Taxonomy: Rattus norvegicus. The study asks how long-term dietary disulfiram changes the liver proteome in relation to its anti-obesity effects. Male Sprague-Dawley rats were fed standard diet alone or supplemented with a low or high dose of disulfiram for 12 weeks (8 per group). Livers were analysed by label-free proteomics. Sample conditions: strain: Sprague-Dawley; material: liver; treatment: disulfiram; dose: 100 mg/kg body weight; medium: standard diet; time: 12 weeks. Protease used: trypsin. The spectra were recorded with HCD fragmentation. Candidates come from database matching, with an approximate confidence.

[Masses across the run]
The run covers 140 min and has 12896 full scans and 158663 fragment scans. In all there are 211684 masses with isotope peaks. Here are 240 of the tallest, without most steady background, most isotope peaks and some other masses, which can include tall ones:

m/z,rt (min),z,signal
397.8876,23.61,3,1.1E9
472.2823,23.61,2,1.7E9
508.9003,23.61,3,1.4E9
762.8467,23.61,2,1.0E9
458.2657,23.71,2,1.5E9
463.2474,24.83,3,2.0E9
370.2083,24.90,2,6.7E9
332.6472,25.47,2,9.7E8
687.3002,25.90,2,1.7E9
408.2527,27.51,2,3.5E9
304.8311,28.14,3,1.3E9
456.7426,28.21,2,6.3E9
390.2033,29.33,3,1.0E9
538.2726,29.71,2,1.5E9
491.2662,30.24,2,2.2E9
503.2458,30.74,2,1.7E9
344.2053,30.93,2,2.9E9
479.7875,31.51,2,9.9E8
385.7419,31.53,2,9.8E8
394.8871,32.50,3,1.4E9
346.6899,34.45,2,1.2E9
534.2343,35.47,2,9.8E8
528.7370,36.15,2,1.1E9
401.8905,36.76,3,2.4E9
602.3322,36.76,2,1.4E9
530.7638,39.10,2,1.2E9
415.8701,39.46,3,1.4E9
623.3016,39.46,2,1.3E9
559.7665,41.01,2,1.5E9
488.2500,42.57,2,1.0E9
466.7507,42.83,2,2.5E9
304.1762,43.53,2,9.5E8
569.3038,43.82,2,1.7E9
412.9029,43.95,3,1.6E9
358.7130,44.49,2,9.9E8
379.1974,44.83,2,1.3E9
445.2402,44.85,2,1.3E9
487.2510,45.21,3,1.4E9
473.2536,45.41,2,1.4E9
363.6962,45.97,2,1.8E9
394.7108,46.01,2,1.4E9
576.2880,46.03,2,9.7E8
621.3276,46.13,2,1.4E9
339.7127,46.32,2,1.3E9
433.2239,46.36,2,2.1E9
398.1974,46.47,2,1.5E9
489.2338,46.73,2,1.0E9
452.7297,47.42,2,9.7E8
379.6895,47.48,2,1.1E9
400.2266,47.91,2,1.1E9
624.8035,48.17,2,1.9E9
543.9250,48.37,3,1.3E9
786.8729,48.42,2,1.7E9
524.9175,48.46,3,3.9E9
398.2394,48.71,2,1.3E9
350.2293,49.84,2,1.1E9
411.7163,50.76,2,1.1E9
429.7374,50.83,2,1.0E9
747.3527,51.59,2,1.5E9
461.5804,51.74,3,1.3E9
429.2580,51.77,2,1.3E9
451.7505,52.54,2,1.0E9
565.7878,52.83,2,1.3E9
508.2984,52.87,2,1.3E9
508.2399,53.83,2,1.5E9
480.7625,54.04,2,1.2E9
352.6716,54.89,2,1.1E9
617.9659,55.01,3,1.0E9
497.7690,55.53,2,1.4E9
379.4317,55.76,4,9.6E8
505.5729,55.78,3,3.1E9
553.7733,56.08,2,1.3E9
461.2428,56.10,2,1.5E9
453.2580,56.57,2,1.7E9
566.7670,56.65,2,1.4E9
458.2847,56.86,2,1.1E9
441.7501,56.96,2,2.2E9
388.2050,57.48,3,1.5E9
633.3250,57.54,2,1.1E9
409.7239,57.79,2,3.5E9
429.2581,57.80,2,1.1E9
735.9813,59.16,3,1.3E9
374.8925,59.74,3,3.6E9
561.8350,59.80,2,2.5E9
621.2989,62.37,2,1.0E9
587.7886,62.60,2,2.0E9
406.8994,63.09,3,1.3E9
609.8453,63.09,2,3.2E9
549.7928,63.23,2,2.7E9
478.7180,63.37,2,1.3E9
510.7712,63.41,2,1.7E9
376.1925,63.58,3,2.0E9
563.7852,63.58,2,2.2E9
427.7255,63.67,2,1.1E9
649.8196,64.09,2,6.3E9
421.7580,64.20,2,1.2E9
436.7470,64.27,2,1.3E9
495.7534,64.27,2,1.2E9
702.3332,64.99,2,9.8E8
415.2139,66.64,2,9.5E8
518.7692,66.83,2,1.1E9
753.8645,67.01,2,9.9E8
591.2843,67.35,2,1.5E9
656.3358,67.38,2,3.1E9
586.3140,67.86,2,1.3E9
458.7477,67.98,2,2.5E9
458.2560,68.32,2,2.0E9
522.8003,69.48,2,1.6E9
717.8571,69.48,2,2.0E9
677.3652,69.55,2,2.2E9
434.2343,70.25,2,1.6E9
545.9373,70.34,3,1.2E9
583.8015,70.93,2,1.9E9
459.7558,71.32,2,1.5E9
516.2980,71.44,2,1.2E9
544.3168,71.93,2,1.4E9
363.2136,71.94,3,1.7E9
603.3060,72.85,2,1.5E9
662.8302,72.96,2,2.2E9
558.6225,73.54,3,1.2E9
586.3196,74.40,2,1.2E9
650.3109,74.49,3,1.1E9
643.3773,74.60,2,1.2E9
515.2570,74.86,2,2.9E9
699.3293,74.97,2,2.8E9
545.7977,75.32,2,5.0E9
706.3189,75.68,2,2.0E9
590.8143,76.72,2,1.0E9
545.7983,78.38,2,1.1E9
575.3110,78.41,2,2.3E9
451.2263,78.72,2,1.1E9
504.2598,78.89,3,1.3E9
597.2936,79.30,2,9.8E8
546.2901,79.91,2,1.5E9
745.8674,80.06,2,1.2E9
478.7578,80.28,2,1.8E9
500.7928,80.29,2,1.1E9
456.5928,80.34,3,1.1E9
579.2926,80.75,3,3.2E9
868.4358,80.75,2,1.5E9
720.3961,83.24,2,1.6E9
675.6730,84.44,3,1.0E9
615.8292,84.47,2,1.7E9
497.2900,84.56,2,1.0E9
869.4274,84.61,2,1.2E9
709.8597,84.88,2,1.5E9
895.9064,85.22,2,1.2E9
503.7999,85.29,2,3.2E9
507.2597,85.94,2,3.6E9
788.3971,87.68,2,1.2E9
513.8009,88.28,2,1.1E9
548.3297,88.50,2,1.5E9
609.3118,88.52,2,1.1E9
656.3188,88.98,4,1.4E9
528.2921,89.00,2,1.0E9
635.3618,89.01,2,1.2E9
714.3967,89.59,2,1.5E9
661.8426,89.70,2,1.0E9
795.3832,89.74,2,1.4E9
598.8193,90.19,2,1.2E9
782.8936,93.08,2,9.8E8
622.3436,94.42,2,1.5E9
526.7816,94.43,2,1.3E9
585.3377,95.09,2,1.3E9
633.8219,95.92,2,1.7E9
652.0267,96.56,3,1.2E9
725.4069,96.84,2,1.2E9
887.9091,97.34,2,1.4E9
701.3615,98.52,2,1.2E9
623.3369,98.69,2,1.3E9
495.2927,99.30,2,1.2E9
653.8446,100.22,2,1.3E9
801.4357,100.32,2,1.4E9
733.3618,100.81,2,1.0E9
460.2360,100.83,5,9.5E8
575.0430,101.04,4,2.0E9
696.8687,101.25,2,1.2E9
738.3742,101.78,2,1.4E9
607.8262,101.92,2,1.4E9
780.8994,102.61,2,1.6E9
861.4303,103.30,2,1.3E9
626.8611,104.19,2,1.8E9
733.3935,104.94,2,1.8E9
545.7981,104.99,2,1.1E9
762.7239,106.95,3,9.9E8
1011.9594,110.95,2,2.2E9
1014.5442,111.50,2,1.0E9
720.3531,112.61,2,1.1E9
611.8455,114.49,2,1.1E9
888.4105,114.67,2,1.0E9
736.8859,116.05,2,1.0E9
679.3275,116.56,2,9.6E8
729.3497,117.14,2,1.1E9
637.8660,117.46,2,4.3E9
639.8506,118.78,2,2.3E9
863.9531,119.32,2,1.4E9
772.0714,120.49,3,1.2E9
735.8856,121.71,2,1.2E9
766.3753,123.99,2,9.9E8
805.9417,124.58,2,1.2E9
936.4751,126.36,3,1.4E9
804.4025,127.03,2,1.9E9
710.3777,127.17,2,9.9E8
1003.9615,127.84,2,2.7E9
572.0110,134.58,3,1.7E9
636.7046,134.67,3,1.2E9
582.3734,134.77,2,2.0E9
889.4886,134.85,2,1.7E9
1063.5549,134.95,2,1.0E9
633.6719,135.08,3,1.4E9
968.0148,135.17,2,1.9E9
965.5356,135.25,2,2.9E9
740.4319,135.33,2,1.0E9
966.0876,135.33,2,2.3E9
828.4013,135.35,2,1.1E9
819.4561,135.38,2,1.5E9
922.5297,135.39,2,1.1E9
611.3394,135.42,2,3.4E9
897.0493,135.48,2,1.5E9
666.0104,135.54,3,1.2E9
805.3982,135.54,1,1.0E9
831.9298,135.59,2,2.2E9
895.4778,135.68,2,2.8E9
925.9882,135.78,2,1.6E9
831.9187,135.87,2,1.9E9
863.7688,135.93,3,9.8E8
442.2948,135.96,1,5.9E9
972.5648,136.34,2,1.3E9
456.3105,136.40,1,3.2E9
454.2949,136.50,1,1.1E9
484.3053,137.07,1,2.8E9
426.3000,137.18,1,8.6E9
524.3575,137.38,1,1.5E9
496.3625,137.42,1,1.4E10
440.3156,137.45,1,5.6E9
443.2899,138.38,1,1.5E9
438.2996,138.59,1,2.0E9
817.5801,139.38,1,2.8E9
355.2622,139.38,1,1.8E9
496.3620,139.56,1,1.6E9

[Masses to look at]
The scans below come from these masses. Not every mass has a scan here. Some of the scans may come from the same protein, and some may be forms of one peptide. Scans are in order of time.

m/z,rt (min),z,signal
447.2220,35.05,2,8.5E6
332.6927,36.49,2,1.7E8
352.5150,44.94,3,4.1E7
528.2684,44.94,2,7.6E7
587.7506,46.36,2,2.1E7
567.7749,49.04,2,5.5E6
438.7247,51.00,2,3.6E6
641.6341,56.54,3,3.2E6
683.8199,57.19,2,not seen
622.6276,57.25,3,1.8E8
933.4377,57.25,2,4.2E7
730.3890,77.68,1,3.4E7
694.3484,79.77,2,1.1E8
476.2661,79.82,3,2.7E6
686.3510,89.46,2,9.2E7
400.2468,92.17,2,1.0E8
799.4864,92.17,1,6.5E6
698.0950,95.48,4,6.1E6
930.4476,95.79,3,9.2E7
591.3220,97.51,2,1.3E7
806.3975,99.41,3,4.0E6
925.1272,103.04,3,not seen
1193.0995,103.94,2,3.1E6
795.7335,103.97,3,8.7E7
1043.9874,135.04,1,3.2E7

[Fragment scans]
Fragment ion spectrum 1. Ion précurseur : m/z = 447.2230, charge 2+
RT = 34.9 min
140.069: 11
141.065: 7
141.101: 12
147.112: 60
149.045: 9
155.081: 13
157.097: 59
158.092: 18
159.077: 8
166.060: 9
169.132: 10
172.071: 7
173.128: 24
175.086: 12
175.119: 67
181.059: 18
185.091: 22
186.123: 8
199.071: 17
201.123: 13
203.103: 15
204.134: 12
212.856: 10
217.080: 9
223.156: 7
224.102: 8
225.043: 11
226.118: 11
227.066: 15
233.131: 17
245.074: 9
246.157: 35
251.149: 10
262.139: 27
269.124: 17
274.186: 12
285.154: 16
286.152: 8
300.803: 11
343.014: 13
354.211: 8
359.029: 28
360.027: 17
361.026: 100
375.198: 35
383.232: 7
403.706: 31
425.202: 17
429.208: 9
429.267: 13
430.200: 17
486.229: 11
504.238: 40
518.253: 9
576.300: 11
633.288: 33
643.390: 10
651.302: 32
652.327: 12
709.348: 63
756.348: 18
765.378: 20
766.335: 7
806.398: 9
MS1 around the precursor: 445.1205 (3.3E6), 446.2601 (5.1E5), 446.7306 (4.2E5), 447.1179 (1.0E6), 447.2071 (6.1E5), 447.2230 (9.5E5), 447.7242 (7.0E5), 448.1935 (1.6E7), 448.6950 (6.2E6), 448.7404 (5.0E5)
What each peak is: 147.112 (y(1)), 262.139 (y(2)), 425.202 (y(3)), 652.327 (y(5)), 709.348 (y(6)), 806.398 (y(7)), 403.706 (y(7)^2), 185.091 (b(2)), 224.102 (b(3)-H2O), 157.097 (a(2)), 269.124 (PGN internal), 285.154 (GNL internal)
ID: SPGNLYDK
Certainty: 99%
Protein: dolichyl-diphosphooligosaccharide--protein glycotransferase (Stt3b, A0ABK0L9F4)

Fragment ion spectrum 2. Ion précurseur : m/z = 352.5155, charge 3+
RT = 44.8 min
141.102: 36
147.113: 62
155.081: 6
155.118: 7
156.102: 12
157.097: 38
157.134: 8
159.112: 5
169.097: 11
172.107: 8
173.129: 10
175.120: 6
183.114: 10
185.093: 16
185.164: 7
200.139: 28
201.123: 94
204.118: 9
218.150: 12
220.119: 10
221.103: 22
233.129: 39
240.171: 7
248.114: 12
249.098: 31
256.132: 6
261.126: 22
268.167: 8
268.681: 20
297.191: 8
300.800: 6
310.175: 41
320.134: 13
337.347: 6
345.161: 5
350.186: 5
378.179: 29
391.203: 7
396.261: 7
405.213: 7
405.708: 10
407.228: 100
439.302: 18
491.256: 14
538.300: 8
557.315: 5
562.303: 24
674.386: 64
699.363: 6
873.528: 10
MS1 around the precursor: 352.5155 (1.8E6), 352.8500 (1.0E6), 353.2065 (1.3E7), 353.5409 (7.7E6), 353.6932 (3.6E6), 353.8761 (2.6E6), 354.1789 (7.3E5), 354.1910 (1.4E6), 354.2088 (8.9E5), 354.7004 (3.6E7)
What each peak is: 147.113 (y(1)), 218.150 (y(2)), 378.179 (y(3)), 562.303 (y(5)), 699.363 (y(6)), 350.186 (y(6)^2), 200.139 (y(2)-H2O), 405.708 (y(7)-NH3^2), 201.123 (a(2)), 345.161 (AIC[Carbamidomethyl] internal)
ID: DIQHAIC[Carbamidomethyl]AK
Certainty: 99%
Protein: Estradiol 17-beta-dehydrogenase 2 (Hsd17b2, Q62730)

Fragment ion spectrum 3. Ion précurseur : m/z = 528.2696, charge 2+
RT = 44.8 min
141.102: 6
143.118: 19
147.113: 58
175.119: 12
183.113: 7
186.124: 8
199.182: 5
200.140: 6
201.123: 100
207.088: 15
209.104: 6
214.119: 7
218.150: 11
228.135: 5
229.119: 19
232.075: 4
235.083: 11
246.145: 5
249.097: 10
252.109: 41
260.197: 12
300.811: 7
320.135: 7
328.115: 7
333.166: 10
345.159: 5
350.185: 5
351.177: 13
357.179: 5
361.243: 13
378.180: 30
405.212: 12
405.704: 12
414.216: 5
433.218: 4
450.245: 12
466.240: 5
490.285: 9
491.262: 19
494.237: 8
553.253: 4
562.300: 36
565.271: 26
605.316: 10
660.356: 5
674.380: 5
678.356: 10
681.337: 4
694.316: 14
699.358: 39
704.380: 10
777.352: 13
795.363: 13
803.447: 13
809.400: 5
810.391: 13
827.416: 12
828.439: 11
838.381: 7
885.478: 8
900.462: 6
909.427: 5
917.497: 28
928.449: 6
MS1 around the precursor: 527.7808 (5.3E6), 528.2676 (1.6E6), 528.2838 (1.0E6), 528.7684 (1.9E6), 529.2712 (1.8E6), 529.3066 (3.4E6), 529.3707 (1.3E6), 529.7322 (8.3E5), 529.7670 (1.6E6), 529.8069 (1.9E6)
Same neutral mass as scan 2, at another charge and at about the same time. The peaks in common include scan 2's y(1), y(2), y(3), y(5), y(6) and y(6)^2.
What each peak is: 147.113 (y(1)), 218.150 (y(2)), 378.180 (y(3)), 491.262 (y(4)), 562.300 (y(5)), 699.358 (y(6)), 350.185 (y(6)^2), 827.416 (y(7)), 414.216 (y(7)^2), 229.119 (b(2)), 357.179 (b(3)), 494.237 (b(4)), 565.271 (b(5)), 678.356 (b(6)), 838.381 (b(7)), 909.427 (b(8)), 200.140 (y(2)-H2O), 810.391 (y(7)-NH3), 405.704 (y(7)-NH3^2), 660.356 (b(6)-H2O), 201.123 (a(2)), 466.240 (a(4)), 209.104 (HA internal), 232.075 (C[Carbamidomethyl]A internal), 345.159 (AIC[Carbamidomethyl] internal)
ID: DIQHAIC[Carbamidomethyl]AK
Certainty: 99%
Protein: Estradiol 17-beta-dehydrogenase 2 (Hsd17b2, Q62730)
Probably mixed in: HNVVDETLK/2 at m/z 527.78, with 252.109 (b(2)), 260.197 (y(2)), 351.177 (b(3)), 361.243 (y(3)), 450.245 (b(4)), 490.285 (y(4)), 605.316 (y(5)), 694.316 (b(6)), 704.380 (y(6)), 795.363 (b(7)), 803.447 (y(7)), 917.497 (y(8))

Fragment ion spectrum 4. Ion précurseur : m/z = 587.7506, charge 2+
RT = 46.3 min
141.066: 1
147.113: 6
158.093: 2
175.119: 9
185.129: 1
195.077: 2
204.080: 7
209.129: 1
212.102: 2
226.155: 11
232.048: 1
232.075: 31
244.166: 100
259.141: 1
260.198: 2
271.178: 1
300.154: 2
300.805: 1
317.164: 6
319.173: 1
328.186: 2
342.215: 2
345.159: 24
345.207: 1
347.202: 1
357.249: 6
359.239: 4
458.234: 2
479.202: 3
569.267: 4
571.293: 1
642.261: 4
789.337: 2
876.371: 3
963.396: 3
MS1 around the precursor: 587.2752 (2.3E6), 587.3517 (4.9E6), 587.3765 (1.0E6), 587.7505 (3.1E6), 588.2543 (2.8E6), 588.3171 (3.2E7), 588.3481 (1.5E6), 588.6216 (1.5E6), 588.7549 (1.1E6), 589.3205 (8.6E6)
What each peak is: 175.119 (y(1)), 319.173 (y(3)), 479.202 (y(4)), 642.261 (y(5)), 789.337 (y(6)), 876.371 (y(7)), 963.396 (y(8)), 212.102 (b(2)), 158.093 (y(1)-NH3), 195.077 (b(2)-NH3)
ID: NPSSFYC[Carbamidomethyl]SGR
Certainty: 90%
Protein: Estradiol 17-beta-dehydrogenase 2 (Hsd17b2, Q62730)

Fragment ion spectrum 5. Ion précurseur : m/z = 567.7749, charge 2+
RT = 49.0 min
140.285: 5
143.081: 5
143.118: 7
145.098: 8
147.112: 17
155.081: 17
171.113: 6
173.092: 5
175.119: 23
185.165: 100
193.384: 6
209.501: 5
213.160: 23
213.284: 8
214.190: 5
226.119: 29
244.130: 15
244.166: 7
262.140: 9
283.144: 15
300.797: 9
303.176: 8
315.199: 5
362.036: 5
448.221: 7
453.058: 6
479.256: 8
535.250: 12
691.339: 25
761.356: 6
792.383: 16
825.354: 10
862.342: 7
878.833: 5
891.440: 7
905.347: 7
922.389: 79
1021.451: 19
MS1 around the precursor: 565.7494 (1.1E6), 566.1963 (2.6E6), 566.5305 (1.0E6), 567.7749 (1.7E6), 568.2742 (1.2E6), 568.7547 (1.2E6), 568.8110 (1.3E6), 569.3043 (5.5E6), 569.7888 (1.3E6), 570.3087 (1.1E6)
What each peak is: 147.112 (y(1)), 262.140 (y(2)), 448.221 (y(3)), 535.250 (y(4)), 922.389 (y(8)), 1021.451 (y(9)), 213.160 (b(2)), 244.130 (y(2)-H2O), 185.165 (a(2))
ID: IVGSQDSWDK
Certainty: 99%
Protein: Estradiol 17-beta-dehydrogenase 2 (Hsd17b2, Q62730)

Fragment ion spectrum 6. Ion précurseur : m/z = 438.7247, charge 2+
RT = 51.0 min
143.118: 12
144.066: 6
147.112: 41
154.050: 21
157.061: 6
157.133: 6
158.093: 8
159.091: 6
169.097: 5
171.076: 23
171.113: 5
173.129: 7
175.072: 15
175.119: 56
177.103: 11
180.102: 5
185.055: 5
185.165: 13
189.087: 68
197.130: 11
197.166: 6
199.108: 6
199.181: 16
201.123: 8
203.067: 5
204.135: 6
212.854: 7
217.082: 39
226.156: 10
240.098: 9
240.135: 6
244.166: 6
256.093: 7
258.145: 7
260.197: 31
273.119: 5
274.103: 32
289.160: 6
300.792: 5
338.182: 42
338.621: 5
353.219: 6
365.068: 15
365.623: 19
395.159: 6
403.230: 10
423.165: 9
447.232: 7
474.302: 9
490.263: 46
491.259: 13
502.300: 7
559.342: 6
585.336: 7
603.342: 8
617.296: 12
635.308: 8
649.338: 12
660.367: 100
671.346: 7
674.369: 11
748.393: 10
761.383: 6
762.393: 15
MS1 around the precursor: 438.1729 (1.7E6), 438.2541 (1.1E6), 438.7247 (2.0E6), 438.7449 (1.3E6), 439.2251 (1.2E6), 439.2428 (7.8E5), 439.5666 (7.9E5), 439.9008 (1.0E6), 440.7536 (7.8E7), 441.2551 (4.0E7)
What each peak is: 175.119 (y(1)), 403.230 (y(3)), 490.263 (y(4)), 603.342 (y(5)), 660.367 (y(6)), 217.082 (b(2)), 274.103 (b(3)), 158.093 (y(1)-NH3), 273.119 (y(2)-NH3), 585.336 (y(5)-H2O), 256.093 (b(3)-H2O), 189.087 (a(2)), 143.118 (GL-CO internal), 171.113 (GL internal), 173.129 (LS-CO internal), 201.123 (LS internal), 240.135 (GLS-H2O internal), 258.145 (GLS internal)
ID: SEGLSLDR
Certainty: 98%
Protein: Hepatoma-derived growth factor-related protein 2 (Hdgfl2, Q925G1)

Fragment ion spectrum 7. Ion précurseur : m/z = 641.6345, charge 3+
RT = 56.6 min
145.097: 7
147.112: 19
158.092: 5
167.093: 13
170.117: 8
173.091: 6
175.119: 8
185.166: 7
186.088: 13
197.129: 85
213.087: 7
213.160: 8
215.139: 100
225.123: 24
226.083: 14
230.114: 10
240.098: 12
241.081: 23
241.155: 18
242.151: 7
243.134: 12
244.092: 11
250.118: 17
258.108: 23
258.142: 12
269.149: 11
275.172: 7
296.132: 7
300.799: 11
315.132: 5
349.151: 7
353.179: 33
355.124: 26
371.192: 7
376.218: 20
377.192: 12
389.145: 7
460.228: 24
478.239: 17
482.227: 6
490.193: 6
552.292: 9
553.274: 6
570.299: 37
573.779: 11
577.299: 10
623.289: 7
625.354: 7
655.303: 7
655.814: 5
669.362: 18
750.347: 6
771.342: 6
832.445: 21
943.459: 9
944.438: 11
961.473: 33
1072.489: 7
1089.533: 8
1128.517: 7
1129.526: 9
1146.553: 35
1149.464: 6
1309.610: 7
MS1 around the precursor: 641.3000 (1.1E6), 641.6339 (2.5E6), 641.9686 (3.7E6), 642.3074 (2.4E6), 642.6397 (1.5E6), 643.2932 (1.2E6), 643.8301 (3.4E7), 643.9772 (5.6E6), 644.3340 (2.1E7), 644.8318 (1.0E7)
What each peak is: 147.112 (y(1)), 275.172 (y(2)), 376.218 (y(3)), 570.299 (y(4)), 669.362 (y(5)), 961.473 (y(7)), 1089.533 (y(8)), 1146.553 (y(9)), 573.779 (y(9)^2), 1309.610 (y(10)), 243.134 (b(2)), 371.192 (b(3)), 258.142 (y(2)-NH3), 552.292 (y(4)-H2O), 553.274 (y(4)-NH3), 943.459 (y(7)-H2O), 944.438 (y(7)-NH3), 1129.526 (y(9)-NH3), 225.123 (b(2)-H2O), 353.179 (b(3)-H2O), 482.227 (b(4)-H2O), 215.139 (a(2)), 158.092 (GQ-CO internal), 186.088 (GQ internal), 226.083 (EN-H2O internal), 230.114 (TQ internal), 240.098 (QE-H2O internal), 242.151 (IQ internal), 244.092 (EN internal), 258.108 (QE internal), 315.132 (GQE internal), 349.151 (YGQ internal)
ID: EIQENYGQEYVH[Carbamidomethyl]TQK
Certainty: 90%
Protein: Estradiol 17-beta-dehydrogenase 2 (Hsd17b2, Q62730)

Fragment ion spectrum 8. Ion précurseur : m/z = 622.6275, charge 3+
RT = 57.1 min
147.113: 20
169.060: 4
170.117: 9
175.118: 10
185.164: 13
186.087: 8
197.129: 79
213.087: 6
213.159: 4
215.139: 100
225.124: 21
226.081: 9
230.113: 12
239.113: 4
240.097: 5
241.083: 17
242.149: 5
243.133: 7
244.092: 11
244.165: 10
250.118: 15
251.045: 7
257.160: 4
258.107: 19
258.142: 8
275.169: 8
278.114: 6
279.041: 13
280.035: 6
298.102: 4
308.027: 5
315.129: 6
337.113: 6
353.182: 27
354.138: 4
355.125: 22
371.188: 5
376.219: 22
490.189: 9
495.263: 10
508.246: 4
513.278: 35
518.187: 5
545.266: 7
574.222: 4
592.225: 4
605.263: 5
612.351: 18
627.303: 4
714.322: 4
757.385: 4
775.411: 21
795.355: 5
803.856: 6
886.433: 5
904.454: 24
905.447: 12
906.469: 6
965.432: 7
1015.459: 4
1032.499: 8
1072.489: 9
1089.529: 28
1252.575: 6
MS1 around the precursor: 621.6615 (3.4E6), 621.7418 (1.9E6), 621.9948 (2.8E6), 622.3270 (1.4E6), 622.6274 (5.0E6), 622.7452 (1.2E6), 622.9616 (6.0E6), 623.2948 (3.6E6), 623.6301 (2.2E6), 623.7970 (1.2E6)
Against scan 7, the neutral mass is about 57.02 Da lighter. The peaks in common include that scan's b(2), b(3), y(1), y(2) and y(3). Moved by the same mass: that scan's y(4) to 513.278, y(5) to 612.351, y(7) to 904.454, y(8) to 1032.499, y(9) to 1089.529.
What each peak is: 147.113 (y(1)), 275.169 (y(2)), 376.219 (y(3)), 513.278 (y(4)), 612.351 (y(5)), 775.411 (y(6)), 904.454 (y(7)), 1032.499 (y(8)), 1089.529 (y(9)), 545.266 (y(9)^2), 1252.575 (y(10)), 243.133 (b(2)), 371.188 (b(3)), 257.160 (y(2)-H2O), 258.142 (y(2)-NH3), 495.263 (y(4)-H2O), 757.385 (y(6)-H2O), 886.433 (y(7)-H2O), 508.246 (y(8)-NH3^2), 1072.489 (y(9)-NH3), 803.856 (y(13)-NH3^2), 225.124 (b(2)-H2O), 353.182 (b(3)-H2O), 215.139 (a(2)), 186.087 (GQ internal), 226.081 (EN-H2O internal), 230.113 (TQ internal), 239.113 (HT internal), 240.097 (QE-H2O internal), 242.149 (IQ internal), 244.092 (EN internal), 250.118 (NY-CO internal), 258.107 (QE internal), 278.114 (NY internal), 315.129 (GQE internal)
ID: EIQENYGQEYVHTQK
Certainty: 99%
Protein: Estradiol 17-beta-dehydrogenase 2 (Hsd17b2, Q62730)

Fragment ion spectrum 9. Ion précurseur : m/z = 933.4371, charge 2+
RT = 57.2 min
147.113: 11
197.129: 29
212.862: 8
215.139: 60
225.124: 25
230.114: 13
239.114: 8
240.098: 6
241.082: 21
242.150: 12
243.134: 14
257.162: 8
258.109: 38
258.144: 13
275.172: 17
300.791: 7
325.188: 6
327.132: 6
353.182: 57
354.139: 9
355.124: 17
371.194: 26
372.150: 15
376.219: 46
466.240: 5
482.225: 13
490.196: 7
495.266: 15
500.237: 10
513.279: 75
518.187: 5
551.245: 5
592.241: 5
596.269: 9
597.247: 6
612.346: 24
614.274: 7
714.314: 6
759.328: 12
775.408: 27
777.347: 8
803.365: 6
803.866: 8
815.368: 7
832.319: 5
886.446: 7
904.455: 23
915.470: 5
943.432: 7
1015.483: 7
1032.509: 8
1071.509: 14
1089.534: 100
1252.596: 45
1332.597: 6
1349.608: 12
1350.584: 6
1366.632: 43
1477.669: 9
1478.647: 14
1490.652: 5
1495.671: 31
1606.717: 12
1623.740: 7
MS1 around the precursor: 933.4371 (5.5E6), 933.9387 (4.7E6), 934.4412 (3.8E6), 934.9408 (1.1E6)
The same neutral mass as scan 8, at another charge and at about the same time. The peaks in common include scan 8's y(3), y(4), y(5), y(6), y(7), y(8), y(9) and y(10).
What each peak is: 147.113 (y(1)), 275.172 (y(2)), 376.219 (y(3)), 513.279 (y(4)), 612.346 (y(5)), 775.408 (y(6)), 904.455 (y(7)), 1032.509 (y(8)), 1089.534 (y(9)), 1252.596 (y(10)), 1366.632 (y(11)), 1495.671 (y(12)), 1623.740 (y(13)), 243.134 (b(2)), 371.194 (b(3)), 500.237 (b(4)), 614.274 (b(5)), 777.347 (b(6)), 1490.652 (b(12)), 257.162 (y(2)-H2O), 258.144 (y(2)-NH3), 495.266 (y(4)-H2O), 886.446 (y(7)-H2O), 1015.483 (y(8)-NH3), 1071.509 (y(9)-H2O), 1349.608 (y(11)-NH3), 1477.669 (y(12)-H2O), 1478.647 (y(12)-NH3), 1606.717 (y(13)-NH3), 803.365 (y(13)-H2O^2), 803.866 (y(13)-NH3^2), 225.124 (b(2)-H2O), 353.182 (b(3)-H2O), 482.225 (b(4)-H2O), 596.269 (b(5)-H2O), 597.247 (b(5)-NH3), 759.328 (b(6)-H2O), 215.139 (a(2)), 230.114 (TQ internal), 239.114 (HT internal), 240.098 (QE-H2O internal), 242.150 (IQ internal), 258.109 (QE internal), 354.139 (QEN-H2O internal), 372.150 (QEN internal), 466.240 (VHTQ internal)
ID: EIQENYGQEYVHTQK
Certainty: 99%
Protein: Estradiol 17-beta-dehydrogenase 2 (Hsd17b2, Q62730)

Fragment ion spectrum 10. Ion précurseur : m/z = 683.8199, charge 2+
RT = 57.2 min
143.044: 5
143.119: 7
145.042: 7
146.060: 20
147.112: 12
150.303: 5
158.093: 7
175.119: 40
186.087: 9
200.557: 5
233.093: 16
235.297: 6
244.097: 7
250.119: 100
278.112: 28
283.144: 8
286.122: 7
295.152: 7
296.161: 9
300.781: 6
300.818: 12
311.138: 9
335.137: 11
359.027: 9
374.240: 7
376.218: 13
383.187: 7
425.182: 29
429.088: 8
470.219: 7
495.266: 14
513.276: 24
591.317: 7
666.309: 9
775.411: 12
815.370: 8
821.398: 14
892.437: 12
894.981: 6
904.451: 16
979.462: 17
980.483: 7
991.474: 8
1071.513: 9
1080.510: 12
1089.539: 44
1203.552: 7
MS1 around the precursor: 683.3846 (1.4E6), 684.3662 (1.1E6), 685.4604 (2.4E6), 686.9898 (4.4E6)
Against scan 9, the neutral mass is about 499.23 Da lighter. Shared peaks include scan 9's y(1), y(3), y(4), y(6), y(7) and y(9). Moved by the same mass: that scan's b(6) to 278.112 (b(2) here).
What each peak is: 147.112 (y(1)), 376.218 (y(3)), 513.276 (y(4)), 775.411 (y(6)), 904.451 (y(7)), 1089.539 (y(9)), 278.112 (b(2)), 335.137 (b(3)), 495.266 (y(4)-H2O), 1071.513 (y(9)-H2O), 250.119 (a(2)), 158.093 (GQ-CO internal), 186.087 (GQ internal)
ID: NYGQEYVHTQK
Certainty: 99%
Protein: Estradiol 17-beta-dehydrogenase 2 (Hsd17b2, Q62730)

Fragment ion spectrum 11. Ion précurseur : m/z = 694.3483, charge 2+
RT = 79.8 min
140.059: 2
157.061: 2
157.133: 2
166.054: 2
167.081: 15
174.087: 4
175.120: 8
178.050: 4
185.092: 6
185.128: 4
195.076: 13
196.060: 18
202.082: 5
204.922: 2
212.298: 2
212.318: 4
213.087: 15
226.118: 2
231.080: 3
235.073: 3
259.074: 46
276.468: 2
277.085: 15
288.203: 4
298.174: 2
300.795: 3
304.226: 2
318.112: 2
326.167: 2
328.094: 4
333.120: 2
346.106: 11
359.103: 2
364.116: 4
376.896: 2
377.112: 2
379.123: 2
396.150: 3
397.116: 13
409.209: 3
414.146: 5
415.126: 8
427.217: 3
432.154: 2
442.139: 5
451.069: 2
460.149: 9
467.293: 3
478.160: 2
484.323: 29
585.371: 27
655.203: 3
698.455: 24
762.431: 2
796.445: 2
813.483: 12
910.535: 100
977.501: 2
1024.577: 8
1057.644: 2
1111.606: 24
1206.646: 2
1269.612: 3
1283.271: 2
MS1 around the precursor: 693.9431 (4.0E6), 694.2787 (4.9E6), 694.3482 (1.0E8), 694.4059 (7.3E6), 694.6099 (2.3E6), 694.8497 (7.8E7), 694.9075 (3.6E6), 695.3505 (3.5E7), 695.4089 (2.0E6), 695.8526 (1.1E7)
What each peak is: 175.120 (y(1)), 288.203 (y(2)), 484.323 (y(4)), 585.371 (y(5)), 698.455 (y(6)), 813.483 (y(7)), 910.535 (y(8)), 1024.577 (y(9)), 1111.606 (y(10)), 277.085 (b(2)), 364.116 (b(3)), 478.160 (b(4)), 467.293 (y(4)-NH3), 213.087 (b(2)-CH4SO), 259.074 (b(2)-H2O), 346.106 (b(3)-H2O), 460.149 (b(4)-H2O), 174.087 (SN-CO internal), 202.082 (SN internal), 235.073 (M[Oxidation]S internal), 298.174 (TPV internal), 427.217 (PDIT internal)
ID: EM[Oxidation]SNPDITPVLR
Certainty: 99%
Protein: Estradiol 17-beta-dehydrogenase 2 (Hsd17b2, Q62730)

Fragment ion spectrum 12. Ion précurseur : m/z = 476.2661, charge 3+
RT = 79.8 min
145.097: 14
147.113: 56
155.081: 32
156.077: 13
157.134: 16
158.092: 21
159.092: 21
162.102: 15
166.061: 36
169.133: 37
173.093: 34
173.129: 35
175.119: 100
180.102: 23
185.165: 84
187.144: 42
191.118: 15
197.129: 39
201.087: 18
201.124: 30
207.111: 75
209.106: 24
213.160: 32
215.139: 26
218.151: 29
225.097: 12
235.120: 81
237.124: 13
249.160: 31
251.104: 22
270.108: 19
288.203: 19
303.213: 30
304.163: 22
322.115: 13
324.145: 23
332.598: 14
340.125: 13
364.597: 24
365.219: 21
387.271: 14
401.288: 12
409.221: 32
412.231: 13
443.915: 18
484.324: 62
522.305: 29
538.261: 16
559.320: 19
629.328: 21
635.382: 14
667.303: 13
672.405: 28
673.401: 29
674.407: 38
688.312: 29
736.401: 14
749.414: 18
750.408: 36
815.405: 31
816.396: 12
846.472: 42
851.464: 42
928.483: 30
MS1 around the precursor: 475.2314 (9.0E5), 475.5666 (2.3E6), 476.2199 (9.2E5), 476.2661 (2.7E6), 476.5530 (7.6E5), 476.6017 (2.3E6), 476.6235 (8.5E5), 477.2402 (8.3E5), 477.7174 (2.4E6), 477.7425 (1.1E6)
What each peak is: 147.113 (y(1)), 218.151 (y(2)), 365.219 (y(3)), 749.414 (y(7)), 846.472 (y(8)), 443.915 (y(12)^3), 235.120 (b(2)), 201.124 (y(2)-NH3)
ID: PHAFKPGDLVFAK
Certainty: 99%
Protein: Hepatoma-derived growth factor-related protein 2 (Hdgfl2, Q925G1)

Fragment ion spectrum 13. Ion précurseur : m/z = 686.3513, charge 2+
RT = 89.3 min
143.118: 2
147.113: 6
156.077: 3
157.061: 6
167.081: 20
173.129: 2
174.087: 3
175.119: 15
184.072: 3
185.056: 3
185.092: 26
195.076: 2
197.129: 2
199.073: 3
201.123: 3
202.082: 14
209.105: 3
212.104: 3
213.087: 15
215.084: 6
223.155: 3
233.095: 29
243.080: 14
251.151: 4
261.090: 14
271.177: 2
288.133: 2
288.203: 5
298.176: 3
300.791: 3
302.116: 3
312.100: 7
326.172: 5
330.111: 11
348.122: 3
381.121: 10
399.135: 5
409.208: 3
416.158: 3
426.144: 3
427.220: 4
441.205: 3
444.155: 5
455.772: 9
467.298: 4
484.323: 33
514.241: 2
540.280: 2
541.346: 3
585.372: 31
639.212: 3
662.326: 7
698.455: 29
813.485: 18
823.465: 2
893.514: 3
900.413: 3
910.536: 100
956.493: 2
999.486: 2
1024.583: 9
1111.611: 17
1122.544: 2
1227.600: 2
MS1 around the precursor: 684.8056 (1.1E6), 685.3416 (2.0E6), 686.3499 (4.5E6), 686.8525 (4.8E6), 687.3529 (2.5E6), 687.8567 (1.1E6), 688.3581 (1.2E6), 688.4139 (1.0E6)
Relative to scan 11, the neutral mass is about 15.99 Da lighter. Recurring here: scan 11's y(2), y(4), y(5), y(6), y(7), y(8), y(9) and y(10). Moved by the same mass: scan 11's b(2) to 261.090, b(3) to 348.122.
What each peak is: 175.119 (y(1)), 288.203 (y(2)), 484.323 (y(4)), 585.372 (y(5)), 698.455 (y(6)), 813.485 (y(7)), 910.536 (y(8)), 455.772 (y(8)^2), 1024.583 (y(9)), 1111.611 (y(10)), 261.090 (b(2)), 348.122 (b(3)), 271.177 (y(2)-NH3), 467.298 (y(4)-NH3), 893.514 (y(8)-NH3), 243.080 (b(2)-H2O), 330.111 (b(3)-H2O), 444.155 (b(4)-H2O), 233.095 (a(2)), 174.087 (SN-CO internal), 184.072 (SN-H2O internal), 185.092 (PD-CO internal), 197.129 (PV internal), 202.082 (SN internal), 212.104 (NP internal), 213.087 (PD internal), 298.176 (TPV internal), 326.172 (PDI internal), 427.220 (PDIT internal)
ID: EMSNPDITPVLR
Certainty: 99%
Protein: Estradiol 17-beta-dehydrogenase 2 (Hsd17b2, Q62730)

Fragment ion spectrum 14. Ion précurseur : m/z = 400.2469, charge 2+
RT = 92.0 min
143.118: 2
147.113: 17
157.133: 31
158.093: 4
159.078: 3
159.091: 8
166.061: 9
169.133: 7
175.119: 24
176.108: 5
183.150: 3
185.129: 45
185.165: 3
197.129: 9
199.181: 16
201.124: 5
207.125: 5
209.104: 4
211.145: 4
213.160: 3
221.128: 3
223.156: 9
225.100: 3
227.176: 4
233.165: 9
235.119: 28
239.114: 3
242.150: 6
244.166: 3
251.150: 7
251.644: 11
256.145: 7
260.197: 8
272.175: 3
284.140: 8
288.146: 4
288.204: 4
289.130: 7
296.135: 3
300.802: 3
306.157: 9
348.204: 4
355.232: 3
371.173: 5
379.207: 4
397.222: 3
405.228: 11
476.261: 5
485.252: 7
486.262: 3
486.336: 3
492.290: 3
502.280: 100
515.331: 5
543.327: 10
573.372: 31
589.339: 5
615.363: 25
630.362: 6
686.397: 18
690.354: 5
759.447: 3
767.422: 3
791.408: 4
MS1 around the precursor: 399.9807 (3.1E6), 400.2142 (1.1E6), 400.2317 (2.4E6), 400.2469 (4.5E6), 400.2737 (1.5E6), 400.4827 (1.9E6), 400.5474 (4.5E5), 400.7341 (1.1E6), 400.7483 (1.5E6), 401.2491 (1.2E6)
What each peak is: 175.119 (y(1)), 306.157 (y(2)), 405.228 (y(3)), 502.280 (y(4)), 251.644 (y(4)^2), 615.363 (y(5)), 686.397 (y(6)), 185.129 (b(2)), 158.093 (y(1)-NH3), 288.146 (y(2)-H2O), 289.130 (y(2)-NH3), 485.252 (y(4)-NH3), 157.133 (a(2)), 169.133 (PV-CO internal), 183.150 (LP-CO internal), 197.129 (PV internal), 211.145 (LP internal)
ID: LALPVMR
Certainty: 99%
Protein: Estradiol 17-beta-dehydrogenase 2 (Hsd17b2, Q62730)
Probably mixed in: APHIQLVAHSPWLK/4 at m/z 399.98, with 147.113 (y(1)), 260.197 (y(2)), 543.327 (y(4)), 630.362 (y(5)), 759.447 (b(7)), 767.422 (y(6))

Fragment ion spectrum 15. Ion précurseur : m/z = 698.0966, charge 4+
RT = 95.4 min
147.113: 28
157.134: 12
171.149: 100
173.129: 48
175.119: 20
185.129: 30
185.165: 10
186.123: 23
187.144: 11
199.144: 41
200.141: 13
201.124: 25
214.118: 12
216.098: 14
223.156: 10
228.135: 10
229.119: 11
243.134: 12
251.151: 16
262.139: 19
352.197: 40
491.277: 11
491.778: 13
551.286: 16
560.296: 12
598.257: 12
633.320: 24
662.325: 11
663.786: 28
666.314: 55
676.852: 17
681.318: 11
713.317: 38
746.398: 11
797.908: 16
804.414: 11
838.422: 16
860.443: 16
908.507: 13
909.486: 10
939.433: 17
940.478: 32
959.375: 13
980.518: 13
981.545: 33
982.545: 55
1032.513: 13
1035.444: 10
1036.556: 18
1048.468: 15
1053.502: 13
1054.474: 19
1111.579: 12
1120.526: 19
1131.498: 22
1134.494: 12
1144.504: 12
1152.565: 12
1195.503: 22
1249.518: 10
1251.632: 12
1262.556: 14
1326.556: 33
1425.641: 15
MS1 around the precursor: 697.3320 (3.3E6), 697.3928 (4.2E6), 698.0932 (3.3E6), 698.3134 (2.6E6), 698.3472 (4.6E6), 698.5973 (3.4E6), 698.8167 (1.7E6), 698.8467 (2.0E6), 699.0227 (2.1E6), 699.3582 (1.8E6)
What each peak is: 147.113 (y(1)), 551.286 (y(4)), 666.314 (y(5)), 939.433 (y(7)), 1326.556 (y(11)), 663.786 (y(11)^2), 1425.641 (y(12)), 713.317 (y(12)^2), 1120.526 (y(20)^2), 199.144 (b(2)), 908.507 (b(9)), 1036.556 (b(10)), 1251.632 (b(12)), 681.318 (y(12)-CH4SO^2), 560.296 (b(11)-H2O^2), 171.149 (a(2)), 352.197 (TIH internal)
ID: VVTIHPGGFQTNIVGSQDSWDKM[Oxidation]EK
Certainty: 90%
Protein: Estradiol 17-beta-dehydrogenase 2 (Hsd17b2, Q62730)

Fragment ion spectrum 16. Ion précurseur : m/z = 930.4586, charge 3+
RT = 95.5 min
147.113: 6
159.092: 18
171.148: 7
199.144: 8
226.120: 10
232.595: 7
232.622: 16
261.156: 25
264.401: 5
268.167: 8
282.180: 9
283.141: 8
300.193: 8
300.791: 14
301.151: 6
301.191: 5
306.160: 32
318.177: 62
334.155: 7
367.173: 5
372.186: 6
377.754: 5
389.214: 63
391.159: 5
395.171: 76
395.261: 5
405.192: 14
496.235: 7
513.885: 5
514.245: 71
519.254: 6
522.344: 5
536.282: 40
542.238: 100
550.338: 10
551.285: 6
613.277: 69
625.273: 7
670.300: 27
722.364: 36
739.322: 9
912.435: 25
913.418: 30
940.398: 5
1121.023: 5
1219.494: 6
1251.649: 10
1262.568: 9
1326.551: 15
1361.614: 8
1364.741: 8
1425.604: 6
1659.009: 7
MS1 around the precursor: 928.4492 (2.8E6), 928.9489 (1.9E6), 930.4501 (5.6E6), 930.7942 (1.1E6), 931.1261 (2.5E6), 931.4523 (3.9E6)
The same neutral mass as scan 15, at another charge and at about the same time. Recurring here: scan 15's b(2), b(12), y(1), y(4) and y(11).
What each peak is: 147.113 (y(1)), 551.285 (y(4)), 1326.551 (y(11)), 199.144 (b(2)), 300.193 (b(3)), 550.338 (b(5)), 1251.649 (b(12)), 1364.741 (b(13)), 1262.568 (y(11)-CH4SO), 282.180 (b(3)-H2O), 395.261 (b(4)-H2O), 171.148 (a(2)), 159.092 (Imm-W)
ID: VVTIHPGGFQTNIVGSQDSWDKM[Oxidation]EK
Certainty: 90%
Protein: Estradiol 17-beta-dehydrogenase 2 (Hsd17b2, Q62730)

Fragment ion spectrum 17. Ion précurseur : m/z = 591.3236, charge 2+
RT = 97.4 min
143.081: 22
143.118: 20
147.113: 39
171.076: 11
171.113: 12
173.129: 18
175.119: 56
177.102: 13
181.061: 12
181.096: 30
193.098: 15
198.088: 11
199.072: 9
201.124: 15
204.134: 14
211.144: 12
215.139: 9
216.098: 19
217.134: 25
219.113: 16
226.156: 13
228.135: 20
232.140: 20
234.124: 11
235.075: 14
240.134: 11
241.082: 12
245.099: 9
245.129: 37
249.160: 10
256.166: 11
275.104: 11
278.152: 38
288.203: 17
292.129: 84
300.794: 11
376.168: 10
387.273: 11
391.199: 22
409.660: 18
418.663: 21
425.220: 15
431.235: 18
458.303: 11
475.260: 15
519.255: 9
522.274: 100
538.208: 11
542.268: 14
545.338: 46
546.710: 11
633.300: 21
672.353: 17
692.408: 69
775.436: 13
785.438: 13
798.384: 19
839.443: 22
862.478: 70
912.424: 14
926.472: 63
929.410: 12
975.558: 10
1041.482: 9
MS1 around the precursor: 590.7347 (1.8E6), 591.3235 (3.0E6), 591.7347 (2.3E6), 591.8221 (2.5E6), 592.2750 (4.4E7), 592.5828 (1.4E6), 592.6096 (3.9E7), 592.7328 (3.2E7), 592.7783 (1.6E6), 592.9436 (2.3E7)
What each peak is: 175.119 (y(1)), 288.203 (y(2)), 387.273 (y(3)), 458.303 (y(4)), 545.338 (y(5)), 692.408 (y(6)), 839.443 (y(7)), 926.472 (y(8)), 143.081 (b(2)), 256.166 (b(3)), 862.478 (y(8)-CH4SO), 975.558 (y(9)-CH4SO)
ID: AAISM[Oxidation]FSAVIR
Certainty: 99%
Protein: Estradiol 17-beta-dehydrogenase 2 (Hsd17b2, Q62730)
Probably mixed in: YQVQSQENFEPFMK/3 at m/z 592.27, with 147.113 (y(1)), 278.152 (y(2)), 292.129 (b(2)), 391.199 (b(3)), 425.220 (y(3)), 519.255 (b(4)), 522.274 (y(4)), 798.384 (y(6)), 912.424 (y(7))

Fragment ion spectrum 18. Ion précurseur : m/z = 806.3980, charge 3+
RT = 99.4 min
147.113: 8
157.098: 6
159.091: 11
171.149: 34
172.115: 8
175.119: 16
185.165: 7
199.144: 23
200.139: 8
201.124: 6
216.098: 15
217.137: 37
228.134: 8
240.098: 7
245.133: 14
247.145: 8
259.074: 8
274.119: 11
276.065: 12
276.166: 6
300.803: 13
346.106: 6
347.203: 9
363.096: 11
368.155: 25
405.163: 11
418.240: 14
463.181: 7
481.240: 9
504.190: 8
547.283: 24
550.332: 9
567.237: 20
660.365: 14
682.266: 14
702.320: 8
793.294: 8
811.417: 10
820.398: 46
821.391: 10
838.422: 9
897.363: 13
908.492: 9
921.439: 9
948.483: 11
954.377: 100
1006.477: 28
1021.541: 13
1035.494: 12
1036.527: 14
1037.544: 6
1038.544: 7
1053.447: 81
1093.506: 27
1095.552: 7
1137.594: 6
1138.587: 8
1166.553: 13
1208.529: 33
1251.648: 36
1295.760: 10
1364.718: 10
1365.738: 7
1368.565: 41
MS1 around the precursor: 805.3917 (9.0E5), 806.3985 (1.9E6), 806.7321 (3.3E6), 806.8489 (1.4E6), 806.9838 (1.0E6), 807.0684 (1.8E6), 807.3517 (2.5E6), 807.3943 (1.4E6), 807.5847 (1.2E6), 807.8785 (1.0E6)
Relative to scan 16, this peptide measures about 372.18 Da lighter. Recurring here: scan 16's b(2), b(5), b(12), b(13) and y(1). Moved by the same mass: scan 16's y(11) to 954.377 (y(8) here).
What each peak is: 147.113 (y(1)), 567.237 (y(4)), 682.266 (y(5)), 897.363 (y(7)), 954.377 (y(8)), 1053.447 (y(9)), 1166.553 (y(10)), 199.144 (b(2)), 550.332 (b(5)), 908.492 (b(9)), 1137.594 (b(11)), 1251.648 (b(12)), 1364.718 (b(13)), 463.181 (y(3)-NH3), 793.294 (y(6)-NH3), 171.149 (a(2)), 159.091 (Imm-W)
ID: VVTIHPGGFQTNIVGSQDSW[Dioxidation]DK
Certainty: 85%
Protein: Estradiol 17-beta-dehydrogenase 2 (Hsd17b2, Q62730)

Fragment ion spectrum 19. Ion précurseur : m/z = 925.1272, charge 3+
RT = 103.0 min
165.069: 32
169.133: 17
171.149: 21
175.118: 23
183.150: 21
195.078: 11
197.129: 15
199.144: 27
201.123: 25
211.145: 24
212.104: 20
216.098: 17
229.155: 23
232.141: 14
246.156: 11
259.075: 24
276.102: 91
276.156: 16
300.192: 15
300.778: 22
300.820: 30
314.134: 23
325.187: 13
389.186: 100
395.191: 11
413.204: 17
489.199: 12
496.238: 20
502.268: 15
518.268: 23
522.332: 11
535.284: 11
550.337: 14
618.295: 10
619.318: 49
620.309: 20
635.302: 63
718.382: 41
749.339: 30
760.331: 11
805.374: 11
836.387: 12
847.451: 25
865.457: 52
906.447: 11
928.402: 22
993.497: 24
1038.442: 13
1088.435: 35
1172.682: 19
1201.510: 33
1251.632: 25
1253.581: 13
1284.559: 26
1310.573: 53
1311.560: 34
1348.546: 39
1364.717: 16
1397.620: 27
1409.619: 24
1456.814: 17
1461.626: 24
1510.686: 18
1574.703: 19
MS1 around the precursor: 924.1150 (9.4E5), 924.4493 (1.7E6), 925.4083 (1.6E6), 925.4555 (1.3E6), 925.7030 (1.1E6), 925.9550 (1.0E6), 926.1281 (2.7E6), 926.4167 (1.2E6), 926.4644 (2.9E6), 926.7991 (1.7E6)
Compared with scan 16, this peptide measures about 15.99 Da lighter. Recurring here: that scan's b(2), b(3), b(12) and b(13). Moved by the same mass: that scan's y(4) to 535.284.
What each peak is: 276.156 (y(2)), 535.284 (y(4)), 836.387 (y(6)), 1038.442 (y(8)), 1409.619 (y(12)), 199.144 (b(2)), 300.192 (b(3)), 1251.632 (b(12)), 1364.717 (b(13)), 389.186 (y(3)-H2O), 171.149 (a(2))
ID: VVTIHPGGFQTNIVGSQDSWDKMEK
Certainty: 90%
Protein: Estradiol 17-beta-dehydrogenase 2 (Hsd17b2, Q62730)

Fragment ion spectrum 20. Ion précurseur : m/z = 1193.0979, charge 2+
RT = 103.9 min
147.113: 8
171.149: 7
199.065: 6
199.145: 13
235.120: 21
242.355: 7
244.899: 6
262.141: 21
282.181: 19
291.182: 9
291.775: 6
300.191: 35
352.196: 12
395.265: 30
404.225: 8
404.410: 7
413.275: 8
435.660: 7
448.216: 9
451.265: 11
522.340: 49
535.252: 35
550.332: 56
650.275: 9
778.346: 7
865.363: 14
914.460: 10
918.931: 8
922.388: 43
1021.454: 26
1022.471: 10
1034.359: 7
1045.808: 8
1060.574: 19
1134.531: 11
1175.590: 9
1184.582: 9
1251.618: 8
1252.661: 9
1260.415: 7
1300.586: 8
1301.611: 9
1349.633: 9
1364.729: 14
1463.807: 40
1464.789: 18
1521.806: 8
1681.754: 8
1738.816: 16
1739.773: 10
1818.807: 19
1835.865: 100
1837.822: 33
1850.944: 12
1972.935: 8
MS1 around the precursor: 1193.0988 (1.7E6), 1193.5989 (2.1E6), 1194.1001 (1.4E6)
Compared with scan 18, the neutral mass is about 31.99 Da lighter. Recurring here: that scan's b(2), b(5), b(13) and y(1). Moved by the same mass: that scan's y(4) to 535.252, y(5) to 650.275, y(7) to 865.363, y(8) to 922.388, y(9) to 1021.454.
What each peak is: 147.113 (y(1)), 262.141 (y(2)), 448.216 (y(3)), 535.252 (y(4)), 650.275 (y(5)), 778.346 (y(6)), 865.363 (y(7)), 922.388 (y(8)), 1021.454 (y(9)), 1134.531 (y(10)), 1349.633 (y(12)), 1681.754 (y(15)), 1738.816 (y(16)), 1835.865 (y(17)), 1972.935 (y(18)), 199.145 (b(2)), 300.191 (b(3)), 413.275 (b(4)), 550.332 (b(5)), 1364.729 (b(13)), 1463.807 (b(14)), 1850.944 (b(18)), 1818.807 (y(17)-NH3), 282.181 (b(3)-H2O), 395.265 (b(4)-H2O), 171.149 (a(2)), 522.340 (a(5)), 1184.582 (parent-NH3^2), 235.120 (HP internal), 352.196 (TIH internal), 451.265 (VTIH internal)
ID: VVTIHPGGFQTNIVGSQDSWDK
Certainty: 99%
Protein: Estradiol 17-beta-dehydrogenase 2 (Hsd17b2, Q62730)

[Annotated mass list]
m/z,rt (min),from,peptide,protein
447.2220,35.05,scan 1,SPGNLYDK,Stt3b
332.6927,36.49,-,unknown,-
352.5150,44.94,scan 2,DIQHAIC[Carbamidomethyl]AK,Hsd17b2
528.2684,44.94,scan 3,DIQHAIC[Carbamidomethyl]AK,Hsd17b2
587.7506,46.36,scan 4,NPSSFYC[Carbamidomethyl]SGR,Hsd17b2
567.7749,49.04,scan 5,IVGSQDSWDK,Hsd17b2
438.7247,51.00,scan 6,SEGLSLDR,Hdgfl2
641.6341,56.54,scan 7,EIQENYGQEYVH[Carbamidomethyl]TQK,Hsd17b2
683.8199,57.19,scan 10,NYGQEYVHTQK,Hsd17b2
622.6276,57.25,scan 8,EIQENYGQEYVHTQK,Hsd17b2
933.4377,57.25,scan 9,EIQENYGQEYVHTQK,Hsd17b2
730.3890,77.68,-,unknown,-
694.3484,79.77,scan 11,EM[Oxidation]SNPDITPVLR,Hsd17b2
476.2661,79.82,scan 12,PHAFKPGDLVFAK,Hdgfl2
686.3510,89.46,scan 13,EMSNPDITPVLR,Hsd17b2
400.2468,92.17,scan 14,LALPVMR,Hsd17b2
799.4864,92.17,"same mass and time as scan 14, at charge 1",LALPVMR,Hsd17b2
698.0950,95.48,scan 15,VVTIHPGGFQTNIVGSQDSWDKM[Oxidation]EK,Hsd17b2
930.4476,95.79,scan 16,VVTIHPGGFQTNIVGSQDSWDKM[Oxidation]EK,Hsd17b2
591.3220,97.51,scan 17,AAISM[Oxidation]FSAVIR,Hsd17b2
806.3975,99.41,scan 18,VVTIHPGGFQTNIVGSQDSW[Dioxidation]DK,Hsd17b2
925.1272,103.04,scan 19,VVTIHPGGFQTNIVGSQDSWDKMEK,Hsd17b2
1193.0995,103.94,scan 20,VVTIHPGGFQTNIVGSQDSWDK,Hsd17b2
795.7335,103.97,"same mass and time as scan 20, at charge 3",VVTIHPGGFQTNIVGSQDSWDK,Hsd17b2
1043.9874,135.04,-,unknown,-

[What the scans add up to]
- Scans 2, 3, 4, 5, 7, 8, 9, 10, 11, 13, 14, 15, 16, 17, 18, 19 and 20: 10 peptides of Estradiol 17-beta-dehydrogenase 2 (Hsd17b2, Q62730). These scans cover residues 238-248, 258-282 and 291-343 of its 381 residues.
- Scans 6 and 12: 2 peptides of Hepatoma-derived growth factor-related protein 2 (Hdgfl2, Q925G1). These scans cover residues 2-14 and 450-457 of its 669 residues.